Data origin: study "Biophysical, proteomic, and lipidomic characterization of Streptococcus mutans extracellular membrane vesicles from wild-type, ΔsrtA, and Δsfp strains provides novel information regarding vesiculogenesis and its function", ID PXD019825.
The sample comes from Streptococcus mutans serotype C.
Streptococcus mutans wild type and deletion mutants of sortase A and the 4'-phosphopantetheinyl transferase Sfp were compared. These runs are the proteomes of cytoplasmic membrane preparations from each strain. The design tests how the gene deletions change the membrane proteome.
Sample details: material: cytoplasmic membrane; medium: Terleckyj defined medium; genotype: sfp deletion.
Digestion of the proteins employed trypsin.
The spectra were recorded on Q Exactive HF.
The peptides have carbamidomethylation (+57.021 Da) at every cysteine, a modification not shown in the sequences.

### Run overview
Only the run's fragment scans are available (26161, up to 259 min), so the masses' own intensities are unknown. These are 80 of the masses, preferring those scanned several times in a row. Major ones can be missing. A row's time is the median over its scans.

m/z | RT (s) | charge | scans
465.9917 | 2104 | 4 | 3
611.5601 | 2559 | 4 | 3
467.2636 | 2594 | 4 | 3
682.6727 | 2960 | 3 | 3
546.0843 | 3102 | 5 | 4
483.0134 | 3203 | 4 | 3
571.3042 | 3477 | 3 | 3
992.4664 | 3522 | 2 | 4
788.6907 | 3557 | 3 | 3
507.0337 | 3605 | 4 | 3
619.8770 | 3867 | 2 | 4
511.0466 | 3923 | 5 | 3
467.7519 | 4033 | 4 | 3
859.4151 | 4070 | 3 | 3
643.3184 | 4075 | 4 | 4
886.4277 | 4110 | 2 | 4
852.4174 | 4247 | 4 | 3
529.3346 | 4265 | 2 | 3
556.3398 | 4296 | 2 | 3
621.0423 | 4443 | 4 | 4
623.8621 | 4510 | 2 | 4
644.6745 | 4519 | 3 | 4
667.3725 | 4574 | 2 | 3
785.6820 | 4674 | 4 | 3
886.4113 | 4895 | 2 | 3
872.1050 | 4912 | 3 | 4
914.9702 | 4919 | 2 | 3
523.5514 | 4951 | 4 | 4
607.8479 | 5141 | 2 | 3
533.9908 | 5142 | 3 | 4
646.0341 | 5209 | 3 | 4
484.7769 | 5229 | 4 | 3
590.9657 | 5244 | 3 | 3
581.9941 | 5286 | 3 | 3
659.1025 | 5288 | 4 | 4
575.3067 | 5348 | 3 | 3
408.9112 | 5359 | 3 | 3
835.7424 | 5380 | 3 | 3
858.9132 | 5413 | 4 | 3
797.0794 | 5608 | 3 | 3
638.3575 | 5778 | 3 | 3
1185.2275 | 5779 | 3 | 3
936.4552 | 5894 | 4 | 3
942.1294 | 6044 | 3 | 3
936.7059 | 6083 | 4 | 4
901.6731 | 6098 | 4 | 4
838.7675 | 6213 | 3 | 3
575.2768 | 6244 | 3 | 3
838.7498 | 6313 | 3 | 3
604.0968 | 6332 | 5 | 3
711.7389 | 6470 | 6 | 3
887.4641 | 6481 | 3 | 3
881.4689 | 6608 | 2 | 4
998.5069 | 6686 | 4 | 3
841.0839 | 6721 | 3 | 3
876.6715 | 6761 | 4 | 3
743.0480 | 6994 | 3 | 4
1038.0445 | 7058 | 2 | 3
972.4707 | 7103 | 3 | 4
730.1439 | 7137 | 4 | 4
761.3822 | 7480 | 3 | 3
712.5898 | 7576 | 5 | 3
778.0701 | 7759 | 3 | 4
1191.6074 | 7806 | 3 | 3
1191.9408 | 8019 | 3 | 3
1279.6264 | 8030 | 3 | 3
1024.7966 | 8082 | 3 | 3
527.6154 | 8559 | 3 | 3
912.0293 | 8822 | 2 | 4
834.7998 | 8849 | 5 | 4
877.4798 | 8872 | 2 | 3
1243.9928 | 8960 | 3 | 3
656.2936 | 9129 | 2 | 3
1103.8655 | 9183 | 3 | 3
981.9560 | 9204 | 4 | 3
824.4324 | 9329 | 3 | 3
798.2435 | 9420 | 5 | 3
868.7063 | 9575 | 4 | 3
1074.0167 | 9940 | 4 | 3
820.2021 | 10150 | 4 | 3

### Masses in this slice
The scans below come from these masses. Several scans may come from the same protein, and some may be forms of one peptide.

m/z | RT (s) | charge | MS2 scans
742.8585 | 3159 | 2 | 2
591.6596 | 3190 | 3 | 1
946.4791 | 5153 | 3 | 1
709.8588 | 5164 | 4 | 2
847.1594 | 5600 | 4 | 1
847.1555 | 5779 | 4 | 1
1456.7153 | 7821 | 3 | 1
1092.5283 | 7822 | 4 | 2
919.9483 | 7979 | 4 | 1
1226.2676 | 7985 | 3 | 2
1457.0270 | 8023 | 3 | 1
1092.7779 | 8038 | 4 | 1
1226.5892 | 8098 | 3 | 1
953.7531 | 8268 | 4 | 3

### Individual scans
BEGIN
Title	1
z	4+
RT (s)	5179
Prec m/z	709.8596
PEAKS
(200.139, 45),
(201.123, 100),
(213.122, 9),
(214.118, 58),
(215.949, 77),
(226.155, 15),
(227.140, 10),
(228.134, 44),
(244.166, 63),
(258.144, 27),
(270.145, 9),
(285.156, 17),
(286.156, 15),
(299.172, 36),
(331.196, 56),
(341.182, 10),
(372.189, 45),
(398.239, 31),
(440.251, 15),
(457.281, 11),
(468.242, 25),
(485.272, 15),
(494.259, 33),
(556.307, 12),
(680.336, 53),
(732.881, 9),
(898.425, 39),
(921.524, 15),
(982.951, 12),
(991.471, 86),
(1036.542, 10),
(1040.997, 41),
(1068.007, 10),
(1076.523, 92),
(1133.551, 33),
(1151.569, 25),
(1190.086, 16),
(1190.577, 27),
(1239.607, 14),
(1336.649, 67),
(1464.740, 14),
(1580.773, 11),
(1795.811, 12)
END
Annotation: y_2 at 244.166; y_3 at 331.196; y_4 at 494.259; y_5 at 680.336; y_6^3+ at 270.145; y_7 at 921.524; y_8 at 1036.542; y_9 at 1151.569; y_11 at 1336.649; y_12 at 1464.740; y_12^2+ at 732.881; y_15^2+ at 898.425; y_16^2+ at 991.471; y_17^2+ at 1040.997; y_18^2+ at 1076.523; y_20^2+ at 1190.086; y_21^2+ at 1239.607; b_2 at 201.123; y_2-H2O at 226.155; y_2-NH3 at 227.140; y_9-H2O at 1133.551; y_16-NH3^2+ at 982.951; y_18-NH3^2+ at 1068.007; b_4-H2O at 341.182; b_5-H2O at 440.251; int. NI-CO at 200.139; int. VN at 214.118; int. NI at 228.134; int. VSA at 258.144; int. AVN at 285.156; int. VW at 286.156; int. NIA at 299.172; int. SAVN at 372.189; int. AVNI at 398.239
Putative peptide: TVSAVNIAVWSEDKGQDDLKWYSPK, 0.99

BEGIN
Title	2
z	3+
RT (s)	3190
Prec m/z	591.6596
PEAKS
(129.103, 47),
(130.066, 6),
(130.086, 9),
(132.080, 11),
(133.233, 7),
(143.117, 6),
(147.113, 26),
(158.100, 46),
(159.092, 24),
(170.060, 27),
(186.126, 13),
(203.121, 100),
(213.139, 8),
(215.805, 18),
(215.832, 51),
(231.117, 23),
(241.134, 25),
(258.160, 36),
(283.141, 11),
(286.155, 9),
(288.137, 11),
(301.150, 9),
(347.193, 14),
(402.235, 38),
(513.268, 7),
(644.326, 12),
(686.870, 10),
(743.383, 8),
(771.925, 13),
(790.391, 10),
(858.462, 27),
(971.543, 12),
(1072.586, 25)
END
Annotation: y_1 at 147.113; y_4 at 402.235; y_6 at 644.326; y_8 at 858.462; y_9 at 971.543; y_10 at 1072.586; y_13^2+ at 686.870; y_15^2+ at 771.925; b_2 at 231.117; b_3 at 288.137; y_1-H2O at 129.103; y_1-NH3 at 130.086; y_5-NH3 at 513.268; a_2 at 203.121; int. N(+0.98)GK at 301.150
Putative peptide: MVGLN(+0.98)GKTITINQPSAK, 0.90

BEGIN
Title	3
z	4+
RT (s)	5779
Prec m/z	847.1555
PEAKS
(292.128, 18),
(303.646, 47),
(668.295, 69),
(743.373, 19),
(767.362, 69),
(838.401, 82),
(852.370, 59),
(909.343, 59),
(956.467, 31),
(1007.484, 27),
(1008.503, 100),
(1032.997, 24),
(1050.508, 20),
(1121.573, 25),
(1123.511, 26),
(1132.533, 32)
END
Annotation: y_6 at 668.295; y_7 at 767.362; y_8 at 838.401; y_10 at 1008.503; b_15-H2O^2+ at 852.370; int. SGF at 292.128
Putative peptide: NDLGHYEAHIYGYSTVTQSQIGLAVSSGFDR, 0.60; other, 0.40

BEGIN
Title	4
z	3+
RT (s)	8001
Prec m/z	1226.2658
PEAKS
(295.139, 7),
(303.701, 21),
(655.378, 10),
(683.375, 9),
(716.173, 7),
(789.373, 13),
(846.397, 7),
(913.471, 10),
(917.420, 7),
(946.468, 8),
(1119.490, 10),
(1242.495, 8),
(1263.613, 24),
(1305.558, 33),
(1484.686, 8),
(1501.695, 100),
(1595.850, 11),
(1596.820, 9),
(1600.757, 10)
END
Annotation: y_7 at 789.373; y_8 at 917.420; y_10 at 1119.490; y_11 at 1305.558; y_13 at 1501.695; y_14 at 1600.757; b_12 at 1263.613; y_13-NH3 at 1484.686; b_8-H2O at 846.397; b_9-NH3 at 946.468
Putative peptide: SATNFEITVSNVPNTISGIMVPVWSDQNGQDDIK, 0.30; SATNFELTVSNVPNTISGIMVPVWSDQNGQDDIK, 0.30; other, 0.40

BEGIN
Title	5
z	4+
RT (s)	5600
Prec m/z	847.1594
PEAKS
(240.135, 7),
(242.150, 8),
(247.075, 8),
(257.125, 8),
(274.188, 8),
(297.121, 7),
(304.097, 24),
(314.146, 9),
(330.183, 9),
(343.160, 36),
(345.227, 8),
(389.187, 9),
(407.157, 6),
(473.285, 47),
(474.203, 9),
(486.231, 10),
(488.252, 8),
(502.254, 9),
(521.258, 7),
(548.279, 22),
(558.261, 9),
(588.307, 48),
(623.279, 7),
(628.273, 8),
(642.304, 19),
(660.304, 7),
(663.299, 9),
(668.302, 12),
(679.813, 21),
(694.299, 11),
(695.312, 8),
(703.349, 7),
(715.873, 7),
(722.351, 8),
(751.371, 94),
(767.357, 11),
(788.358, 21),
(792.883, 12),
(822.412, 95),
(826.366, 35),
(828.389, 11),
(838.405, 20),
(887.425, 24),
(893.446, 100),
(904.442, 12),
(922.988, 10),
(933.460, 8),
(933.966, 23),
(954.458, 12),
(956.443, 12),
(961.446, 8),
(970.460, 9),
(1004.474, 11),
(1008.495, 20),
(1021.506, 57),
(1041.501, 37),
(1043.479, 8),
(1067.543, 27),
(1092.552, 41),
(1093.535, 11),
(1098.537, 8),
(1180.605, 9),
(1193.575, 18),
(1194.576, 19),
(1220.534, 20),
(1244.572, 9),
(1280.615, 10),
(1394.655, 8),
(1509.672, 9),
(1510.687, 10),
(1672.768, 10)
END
Annotation: y_2 at 274.188; y_3 at 345.227; y_4 at 473.285; y_5 at 588.307; y_6 at 751.371; y_7 at 822.412; y_8 at 893.446; y_9 at 1021.506; y_10 at 1092.552; y_11 at 1193.575; y_12 at 1280.615; y_13 at 1394.655; y_14 at 1509.672; y_15 at 1672.768; b_3 at 330.183; b_5 at 488.252; b_7 at 660.304; b_8 at 788.358; b_9 at 887.425; b_13 at 1244.572; y_9-NH3 at 1004.474; y_9-H2O^2+ at 502.254; b_7-H2O at 642.304; b_10-H2O at 970.460; b_11-H2O at 1041.501; b_12-H2O at 1098.537; int. QL at 242.150; int. QQ at 257.125; int. GQQ at 314.146; int. DQV at 343.160; int. MVSA at 389.187; int. QYD at 407.157; y_11 isotope at 1194.576; y_14 isotope at 1510.687
Putative peptide: VMVSAGDQVTAGQQLVQYDNSTAQAAYDQAVR selected as M+1, 0.90

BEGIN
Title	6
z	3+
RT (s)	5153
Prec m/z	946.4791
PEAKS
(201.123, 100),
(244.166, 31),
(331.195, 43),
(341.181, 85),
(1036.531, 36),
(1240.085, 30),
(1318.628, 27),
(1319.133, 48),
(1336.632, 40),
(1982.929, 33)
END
Annotation: y_2 at 244.166; y_3 at 331.195; y_8 at 1036.531; y_11 at 1336.632; y_23^2+ at 1318.628; b_2 at 201.123; b_4-H2O at 341.181; y_23^2+ isotope at 1319.133
Putative peptide: TVSAVNIAVWSEDKGQDDLKWYSPK selected as M+1, 0.40; TVSAVN(+0.98)IAVWSEDKGQDDLKWYSPK, 0.20; other, 0.40

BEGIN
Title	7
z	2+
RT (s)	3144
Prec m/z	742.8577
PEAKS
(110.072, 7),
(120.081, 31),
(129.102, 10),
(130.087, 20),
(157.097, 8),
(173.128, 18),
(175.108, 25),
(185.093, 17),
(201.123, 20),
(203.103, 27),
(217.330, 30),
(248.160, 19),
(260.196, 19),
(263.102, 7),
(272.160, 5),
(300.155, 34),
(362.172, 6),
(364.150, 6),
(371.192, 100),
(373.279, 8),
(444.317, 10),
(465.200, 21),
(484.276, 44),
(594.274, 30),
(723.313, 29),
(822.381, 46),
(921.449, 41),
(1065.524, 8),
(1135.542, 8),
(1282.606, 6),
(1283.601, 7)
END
Annotation: y_2 at 248.160; y_6 at 594.274; y_7 at 723.313; y_8 at 822.381; y_9 at 921.449; y_11 at 1135.542; y_12 at 1282.606; b_2 at 203.103; b_4 at 465.200; y_1-H2O at 129.102; y_1-NH3 at 130.087; b_2-H2O at 185.093; a_2 at 175.108; int. FD at 263.102; int. FDV at 362.172; int. TFD at 364.150; F immonium at 120.081; y_12 isotope at 1283.601
Putative peptide: TTFDVVVEGSSDTK, 0.99

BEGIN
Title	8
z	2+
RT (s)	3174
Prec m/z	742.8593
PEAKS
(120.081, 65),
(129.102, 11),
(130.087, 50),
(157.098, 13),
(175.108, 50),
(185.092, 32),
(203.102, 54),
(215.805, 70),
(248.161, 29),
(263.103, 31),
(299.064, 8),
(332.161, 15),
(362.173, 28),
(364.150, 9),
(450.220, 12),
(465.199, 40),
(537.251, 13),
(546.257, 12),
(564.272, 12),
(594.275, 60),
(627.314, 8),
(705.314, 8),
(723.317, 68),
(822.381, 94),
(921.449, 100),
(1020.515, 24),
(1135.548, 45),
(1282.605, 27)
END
Same precursor as scan 7. The peaks in common include that scan's b_4, y_2, y_6, y_7, y_8, y_9, y_11 and y_12.
Annotation: y_2 at 248.161; y_4 at 450.220; y_5 at 537.251; y_6 at 594.275; y_7 at 723.317; y_8 at 822.381; y_9 at 921.449; y_10 at 1020.515; y_11 at 1135.548; y_12 at 1282.605; b_2 at 203.102; b_4 at 465.199; b_5 at 564.272; y_1-H2O at 129.102; y_1-NH3 at 130.087; y_7-H2O at 705.314; b_2-H2O at 185.092; b_3-H2O at 332.161; b_5-H2O at 546.257; a_2 at 175.108; int. FD at 263.103; int. FDV at 362.173; int. TFD at 364.150; F immonium at 120.081
Putative peptide: TTFDVVVEGSSDTK, 0.99

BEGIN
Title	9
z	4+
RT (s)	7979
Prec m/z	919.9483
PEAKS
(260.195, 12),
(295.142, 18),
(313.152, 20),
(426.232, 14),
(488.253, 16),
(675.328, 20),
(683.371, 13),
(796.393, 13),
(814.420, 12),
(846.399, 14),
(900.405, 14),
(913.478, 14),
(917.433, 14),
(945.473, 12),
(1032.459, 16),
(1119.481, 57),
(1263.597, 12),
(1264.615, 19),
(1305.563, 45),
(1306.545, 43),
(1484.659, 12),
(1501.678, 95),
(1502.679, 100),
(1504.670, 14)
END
Annotation: y_2 at 260.195; y_6 at 675.328; y_8 at 917.433; y_9 at 1032.459; y_10 at 1119.481; y_11 at 1305.563; y_13 at 1501.678; b_12 at 1263.597; y_8-NH3 at 900.405; y_13-NH3 at 1484.659; b_8-H2O at 846.399; b_9-H2O at 945.473; int. PNTI at 426.232; y_13 isotope at 1502.679
Putative peptide: SATNFEITVSNVPNTISGIMVPVWSDQNGQDDIK, 0.30; SATNFELTVSNVPNTISGIMVPVWSDQNGQDDIK, 0.30; other, 0.40

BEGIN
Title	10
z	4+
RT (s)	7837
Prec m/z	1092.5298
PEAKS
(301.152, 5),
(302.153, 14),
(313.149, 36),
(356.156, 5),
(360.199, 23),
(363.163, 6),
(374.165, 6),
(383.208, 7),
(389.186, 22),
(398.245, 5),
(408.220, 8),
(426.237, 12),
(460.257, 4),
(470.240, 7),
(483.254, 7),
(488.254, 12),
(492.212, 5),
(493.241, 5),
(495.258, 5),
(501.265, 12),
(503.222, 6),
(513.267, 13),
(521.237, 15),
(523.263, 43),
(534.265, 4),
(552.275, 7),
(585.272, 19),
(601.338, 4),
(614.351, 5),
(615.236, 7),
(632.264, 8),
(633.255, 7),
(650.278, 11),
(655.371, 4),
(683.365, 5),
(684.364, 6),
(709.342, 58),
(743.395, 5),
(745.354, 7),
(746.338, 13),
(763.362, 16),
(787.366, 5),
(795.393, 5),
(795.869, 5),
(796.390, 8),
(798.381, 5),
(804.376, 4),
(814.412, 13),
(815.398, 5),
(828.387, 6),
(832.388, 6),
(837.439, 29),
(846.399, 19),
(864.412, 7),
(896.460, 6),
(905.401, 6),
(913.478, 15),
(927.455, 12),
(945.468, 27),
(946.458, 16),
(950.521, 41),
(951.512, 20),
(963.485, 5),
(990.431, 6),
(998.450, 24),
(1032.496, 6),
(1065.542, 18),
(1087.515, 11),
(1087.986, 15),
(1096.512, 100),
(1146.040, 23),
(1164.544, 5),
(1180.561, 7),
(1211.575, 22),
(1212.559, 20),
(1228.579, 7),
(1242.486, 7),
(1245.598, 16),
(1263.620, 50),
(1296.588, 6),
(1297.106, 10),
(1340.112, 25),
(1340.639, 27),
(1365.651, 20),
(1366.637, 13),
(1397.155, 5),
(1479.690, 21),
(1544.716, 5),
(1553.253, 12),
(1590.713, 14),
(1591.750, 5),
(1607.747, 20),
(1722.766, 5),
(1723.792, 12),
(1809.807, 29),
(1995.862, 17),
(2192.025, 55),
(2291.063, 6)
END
Annotation: y_3 at 360.199; y_4 at 523.263; y_5 at 709.342; y_6 at 837.439; y_7 at 950.521; y_8 at 1065.542; y_9 at 1180.561; y_11 at 1365.651; y_12 at 1479.690; y_13 at 1607.747; y_13^2+ at 804.376; y_14 at 1722.766; y_15 at 1809.807; y_15^2+ at 905.401; y_16 at 1995.862; y_16^2+ at 998.450; y_18 at 2192.025; y_18^2+ at 1096.512; y_19 at 2291.063; y_19^2+ at 1146.040; y_20^2+ at 1211.575; y_23^2+ at 1340.112; b_4 at 374.165; b_5 at 521.237; b_6 at 650.278; b_7 at 763.362; b_8 at 864.412; b_9 at 963.485; b_11 at 1164.544; b_12 at 1263.620; y_13-NH3 at 1590.713; y_13-NH3^2+ at 795.869; y_18-H2O^2+ at 1087.515; y_18-NH3^2+ at 1087.986; b_4-H2O at 356.156; b_5-H2O at 503.222; b_6-H2O at 632.264; b_6-NH3 at 633.255; b_7-H2O at 745.354; b_7-NH3 at 746.338; b_8-H2O at 846.399; b_9-H2O at 945.468; b_9-NH3 at 946.458; b_10-H2O at 1032.496; b_12-H2O at 1245.598; a_5 at 493.241; int. VSN at 301.152; int. GIM at 302.153; int. PNT at 313.149; int. TNF at 363.163; int. PVW at 383.208; int. SGIM at 389.186; int. PNTI at 426.237; int. PVWS at 470.240; int. TNFE at 492.212; int. PNTIS at 513.267
Putative peptide: SATNFEITVSNVPNTISGIMVPVWSDQNGQDDIKWYNAR, 0.50; SATNFELTVSNVPNTISGIMVPVWSDQNGQDDIKWYNAR, 0.50

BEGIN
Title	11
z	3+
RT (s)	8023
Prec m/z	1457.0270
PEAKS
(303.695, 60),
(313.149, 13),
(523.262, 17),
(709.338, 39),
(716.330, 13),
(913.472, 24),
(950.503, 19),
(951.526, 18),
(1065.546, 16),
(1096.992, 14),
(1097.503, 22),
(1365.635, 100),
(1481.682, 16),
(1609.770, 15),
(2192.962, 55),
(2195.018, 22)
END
Annotation: y_4 at 523.262; y_5 at 709.338; y_7 at 950.503; y_8 at 1065.546; y_11 at 1365.635; y_18 at 2192.962; y_18^2+ at 1096.992; int. PNT at 313.149; y_18^2+ isotope at 1097.503
Putative peptide: SATNFEITVSNVPNTISGIMVPVWSDQN(+0.98)GQDDIKWYNAR selected as M+1, 0.60; other, 0.40

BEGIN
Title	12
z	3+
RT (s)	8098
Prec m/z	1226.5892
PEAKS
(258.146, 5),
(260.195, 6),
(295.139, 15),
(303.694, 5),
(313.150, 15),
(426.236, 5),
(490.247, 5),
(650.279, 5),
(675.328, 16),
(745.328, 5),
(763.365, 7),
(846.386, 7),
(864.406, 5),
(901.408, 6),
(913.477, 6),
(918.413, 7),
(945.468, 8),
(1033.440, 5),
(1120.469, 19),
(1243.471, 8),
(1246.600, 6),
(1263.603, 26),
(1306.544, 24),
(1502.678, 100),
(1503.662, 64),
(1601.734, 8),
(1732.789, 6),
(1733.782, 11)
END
Annotation: y_2 at 260.195; y_4 at 490.247; y_6 at 675.328; y_8 at 918.413; y_9 at 1033.440; y_10 at 1120.469; y_11 at 1306.544; y_13 at 1502.678; y_14 at 1601.734; y_15 at 1732.789; b_6 at 650.279; b_7 at 763.365; b_8 at 864.406; b_12 at 1263.603; b_8-H2O at 846.386; b_9-H2O at 945.468; b_12-NH3 at 1246.600; int. PNT-H2O at 295.139; int. PNT at 313.150; int. PNTI at 426.236; y_15 isotope at 1733.782
Putative peptide: SATNFEITVSNVPNTISGIMVPVWSDQN(+0.98)GQDDIK, 0.75; SATNFEITVSNVPNTISGIMVPVWSDQ(+0.98)NGQDDIK, 0.05; SATNFELTVSNVPNTISGIMVPVWSDQ(+0.98)NGQDDIK, 0.05

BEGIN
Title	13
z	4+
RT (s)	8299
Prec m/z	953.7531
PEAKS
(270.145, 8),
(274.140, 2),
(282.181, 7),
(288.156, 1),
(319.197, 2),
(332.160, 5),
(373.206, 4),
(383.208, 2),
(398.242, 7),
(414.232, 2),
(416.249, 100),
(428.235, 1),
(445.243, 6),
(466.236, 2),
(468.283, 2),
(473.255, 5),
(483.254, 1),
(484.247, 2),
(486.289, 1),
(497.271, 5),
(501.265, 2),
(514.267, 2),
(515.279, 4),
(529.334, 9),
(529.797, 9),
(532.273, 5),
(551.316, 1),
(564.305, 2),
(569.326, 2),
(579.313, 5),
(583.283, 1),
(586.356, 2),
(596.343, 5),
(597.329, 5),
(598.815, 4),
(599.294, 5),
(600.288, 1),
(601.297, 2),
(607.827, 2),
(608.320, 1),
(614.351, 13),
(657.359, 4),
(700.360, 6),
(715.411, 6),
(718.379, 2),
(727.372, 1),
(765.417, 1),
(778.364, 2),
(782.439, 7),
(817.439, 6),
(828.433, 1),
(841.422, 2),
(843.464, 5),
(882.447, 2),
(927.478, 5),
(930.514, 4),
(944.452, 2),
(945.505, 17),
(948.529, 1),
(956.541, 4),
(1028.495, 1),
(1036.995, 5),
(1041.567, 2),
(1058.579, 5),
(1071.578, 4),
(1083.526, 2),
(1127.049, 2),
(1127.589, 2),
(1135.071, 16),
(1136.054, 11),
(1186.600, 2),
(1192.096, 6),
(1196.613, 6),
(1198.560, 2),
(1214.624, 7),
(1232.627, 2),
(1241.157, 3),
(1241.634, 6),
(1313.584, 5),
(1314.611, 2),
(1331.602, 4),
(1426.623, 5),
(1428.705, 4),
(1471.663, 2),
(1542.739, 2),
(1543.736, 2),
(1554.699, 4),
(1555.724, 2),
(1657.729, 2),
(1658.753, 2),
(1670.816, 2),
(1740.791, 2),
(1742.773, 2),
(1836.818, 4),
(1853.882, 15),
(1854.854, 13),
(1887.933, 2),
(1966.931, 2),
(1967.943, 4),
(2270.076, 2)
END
Annotation: y_3 at 319.197; y_4 at 416.249; y_5 at 529.334; y_6 at 715.411; y_7 at 843.464; y_8 at 956.541; y_9 at 1071.578; y_10 at 1186.600; y_12 at 1428.705; y_13 at 1542.739; y_17^2+ at 1036.995; y_19^2+ at 1135.071; y_21^2+ at 1241.157; b_5 at 501.265; b_6 at 614.351; b_8 at 782.439; b_9 at 945.505; b_10 at 1058.579; y_4-H2O at 398.242; y_17-NH3^2+ at 1028.495; y_21-NH3^2+ at 1232.627; b_3-H2O at 282.181; b_5-H2O at 483.254; b_5-NH3 at 484.247; b_6-H2O at 596.343; b_6-NH3 at 597.329; b_8-NH3 at 765.417; b_9-H2O at 927.478; b_10-NH3 at 1041.567; b_11-H2O at 1127.589; b_12-H2O at 1214.624; a_6 at 586.356; int. PAT at 270.145; int. SSV at 274.140; int. TVS at 288.156; int. PAY at 332.160; int. SSVV at 373.206; int. PVW at 383.208; int. VSNL at 414.232; int. LPAY at 445.243; int. PAYIS at 532.273; int. PVWTDK at 727.372; y_13 isotope at 1543.736
Putative peptide: VTVSNLPAYISSVVIPVWTDKNNQDDIQWIPATK, 0.99

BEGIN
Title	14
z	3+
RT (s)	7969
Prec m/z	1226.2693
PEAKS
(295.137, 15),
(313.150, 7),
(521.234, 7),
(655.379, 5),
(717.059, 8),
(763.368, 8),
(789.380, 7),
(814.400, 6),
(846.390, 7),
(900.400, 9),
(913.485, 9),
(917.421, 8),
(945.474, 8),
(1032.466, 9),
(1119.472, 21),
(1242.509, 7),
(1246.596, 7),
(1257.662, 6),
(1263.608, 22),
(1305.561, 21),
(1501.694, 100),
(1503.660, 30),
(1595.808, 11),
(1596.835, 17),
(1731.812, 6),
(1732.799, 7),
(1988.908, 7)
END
Annotation: y_7 at 789.380; y_8 at 917.421; y_9 at 1032.466; y_10 at 1119.472; y_11 at 1305.561; y_13 at 1501.694; y_15 at 1731.812; y_18 at 1988.908; b_5 at 521.234; b_7 at 763.368; b_12 at 1263.608; y_8-NH3 at 900.400; b_8-H2O at 846.390; b_9-H2O at 945.474; b_12-NH3 at 1246.596; int. PNT-H2O at 295.137; int. PNT at 313.150
Putative peptide: SATNFEITVSNVPNTISGIMVPVWSDQNGQDDIK, 0.45; SATNFELTVSNVPNTISGIMVPVWSDQNGQDDIK, 0.45

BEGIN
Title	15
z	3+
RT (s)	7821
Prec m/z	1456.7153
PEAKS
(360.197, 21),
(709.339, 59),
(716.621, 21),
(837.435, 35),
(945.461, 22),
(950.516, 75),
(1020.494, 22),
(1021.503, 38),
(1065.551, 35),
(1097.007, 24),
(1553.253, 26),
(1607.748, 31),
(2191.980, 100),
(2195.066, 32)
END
Annotation: y_3 at 360.197; y_5 at 709.339; y_6 at 837.435; y_7 at 950.516; y_8 at 1065.551; y_13 at 1607.748; b_9-H2O at 945.461
Putative peptide: SATNFEITVSNVPNTISGIMVPVWSDQNGQDDIKWYNAR selected as M+1, 0.20; SATNFELTVSNVPNTISGIMVPVWSDQNGQDDIKWYNAR selected as M+1, 0.20; SATNFEITVSNVPN(+0.98)TISGIMVPVWSDQNGQDDIKWYNAR, 0.10; SATNFEITVSNVPNTISGIMVPVWSDQN(+0.98)GQDDIKWYNAR, 0.05; other, 0.45

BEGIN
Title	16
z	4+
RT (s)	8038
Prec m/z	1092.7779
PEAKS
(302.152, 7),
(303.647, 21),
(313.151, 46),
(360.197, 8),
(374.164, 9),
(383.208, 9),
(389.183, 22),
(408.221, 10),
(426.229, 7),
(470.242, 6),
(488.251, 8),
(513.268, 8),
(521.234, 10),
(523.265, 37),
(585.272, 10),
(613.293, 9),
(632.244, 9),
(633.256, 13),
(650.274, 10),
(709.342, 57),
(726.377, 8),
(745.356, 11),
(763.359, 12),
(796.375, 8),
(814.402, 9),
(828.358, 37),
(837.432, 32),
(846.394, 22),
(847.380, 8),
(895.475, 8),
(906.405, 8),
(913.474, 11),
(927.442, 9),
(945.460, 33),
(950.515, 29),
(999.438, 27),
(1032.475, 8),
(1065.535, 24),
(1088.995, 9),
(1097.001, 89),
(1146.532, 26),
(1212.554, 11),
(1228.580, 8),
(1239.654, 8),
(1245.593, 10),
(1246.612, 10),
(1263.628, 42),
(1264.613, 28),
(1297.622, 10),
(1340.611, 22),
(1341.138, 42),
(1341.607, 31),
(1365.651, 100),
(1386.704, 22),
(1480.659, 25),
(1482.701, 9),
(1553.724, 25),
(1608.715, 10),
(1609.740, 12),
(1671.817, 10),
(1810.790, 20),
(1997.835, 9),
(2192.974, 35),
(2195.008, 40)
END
Annotation: y_3 at 360.197; y_4 at 523.265; y_5 at 709.342; y_6 at 837.432; y_7 at 950.515; y_8 at 1065.535; y_11 at 1365.651; y_12 at 1480.659; y_13 at 1608.715; y_15 at 1810.790; y_18 at 2192.974; y_18^2+ at 1097.001; y_19^2+ at 1146.532; y_23^2+ at 1340.611; b_4 at 374.164; b_5 at 521.234; b_6 at 650.274; b_7 at 763.359; b_12 at 1263.628; b_6-NH3 at 633.256; b_7-H2O at 745.356; b_8-H2O at 846.394; b_8-NH3 at 847.380; b_9-H2O at 945.460; b_10-H2O at 1032.475; b_12-H2O at 1245.593; b_12-NH3 at 1246.612; b_16-NH3 at 1671.817; int. GIM at 302.152; int. PNT at 313.151; int. PVW at 383.208; int. SGIM at 389.183; int. PNTI at 426.229; int. PNTIS at 513.268
Putative peptide: SATNFEITVSNVPNTISGIMVPVWSDQN(+0.98)GQDDIKWYNAR, 0.45; SATNFELTVSNVPNTISGIMVPVWSDQN(+0.98)GQDDIKWYNAR, 0.45

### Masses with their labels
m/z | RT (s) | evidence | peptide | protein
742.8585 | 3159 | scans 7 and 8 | TTFDVVVEGSSDTK | atlA
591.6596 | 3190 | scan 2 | MVGLN(+0.98)GKTITINQPSAK | atlA
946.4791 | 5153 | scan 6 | TVSAVNIAVWSEDKGQDDLKWYSPK selected as M+1 (only a guess) | atlA, if the peptide is right
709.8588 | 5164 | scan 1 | TVSAVNIAVWSEDKGQDDLKWYSPK | atlA
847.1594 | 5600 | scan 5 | VMVSAGDQVTAGQQLVQYDNSTAQAAYDQAVR selected as M+1 | Efflux RND transporter periplasmic adaptor subunit (A0AAX1K4G5)
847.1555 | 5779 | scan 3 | NDLGHYEAHIYGYSTVTQSQIGLAVSSGFDR (uncertain) | atlA, if the peptide is right
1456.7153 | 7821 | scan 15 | SATNFEITVSNVPNTISGIMVPVWSDQNGQDDIKWYNAR selected as M+1 (only a guess) | atlA, if the peptide is right
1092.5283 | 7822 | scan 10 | SATNFEITVSNVPNTISGIMVPVWSDQNGQDDIKWYNAR (I or L uncertain) | atlA
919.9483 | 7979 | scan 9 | SATNFEITVSNVPNTISGIMVPVWSDQNGQDDIK (only a guess) | atlA, if the peptide is right
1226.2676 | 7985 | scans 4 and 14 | SATNFEITVSNVPNTISGIMVPVWSDQNGQDDIK (I or L uncertain) | atlA
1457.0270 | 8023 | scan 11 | SATNFEITVSNVPNTISGIMVPVWSDQN(+0.98)GQDDIKWYNAR selected as M+1 (uncertain) | atlA, if the peptide is right
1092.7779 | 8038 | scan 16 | SATNFEITVSNVPNTISGIMVPVWSDQN(+0.98)GQDDIKWYNAR (I or L uncertain) | atlA
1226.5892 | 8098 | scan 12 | SATNFEITVSNVPNTISGIMVPVWSDQN(+0.98)GQDDIK (site uncertain) | atlA
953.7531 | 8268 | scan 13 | VTVSNLPAYISSVVIPVWTDKNNQDDIQWIPATK | atlA

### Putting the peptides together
- Scans 1, 2, 7, 8, 10, 12, 13, 14 and 16: 6 peptides of Lysozyme (atlA, B0I2Y7). These scans cover residues 281-319, 386-424, 552-568 and 581-614 of its 979 residues. Scans 3, 4, 6, 9, 11 and 15 may belong here too.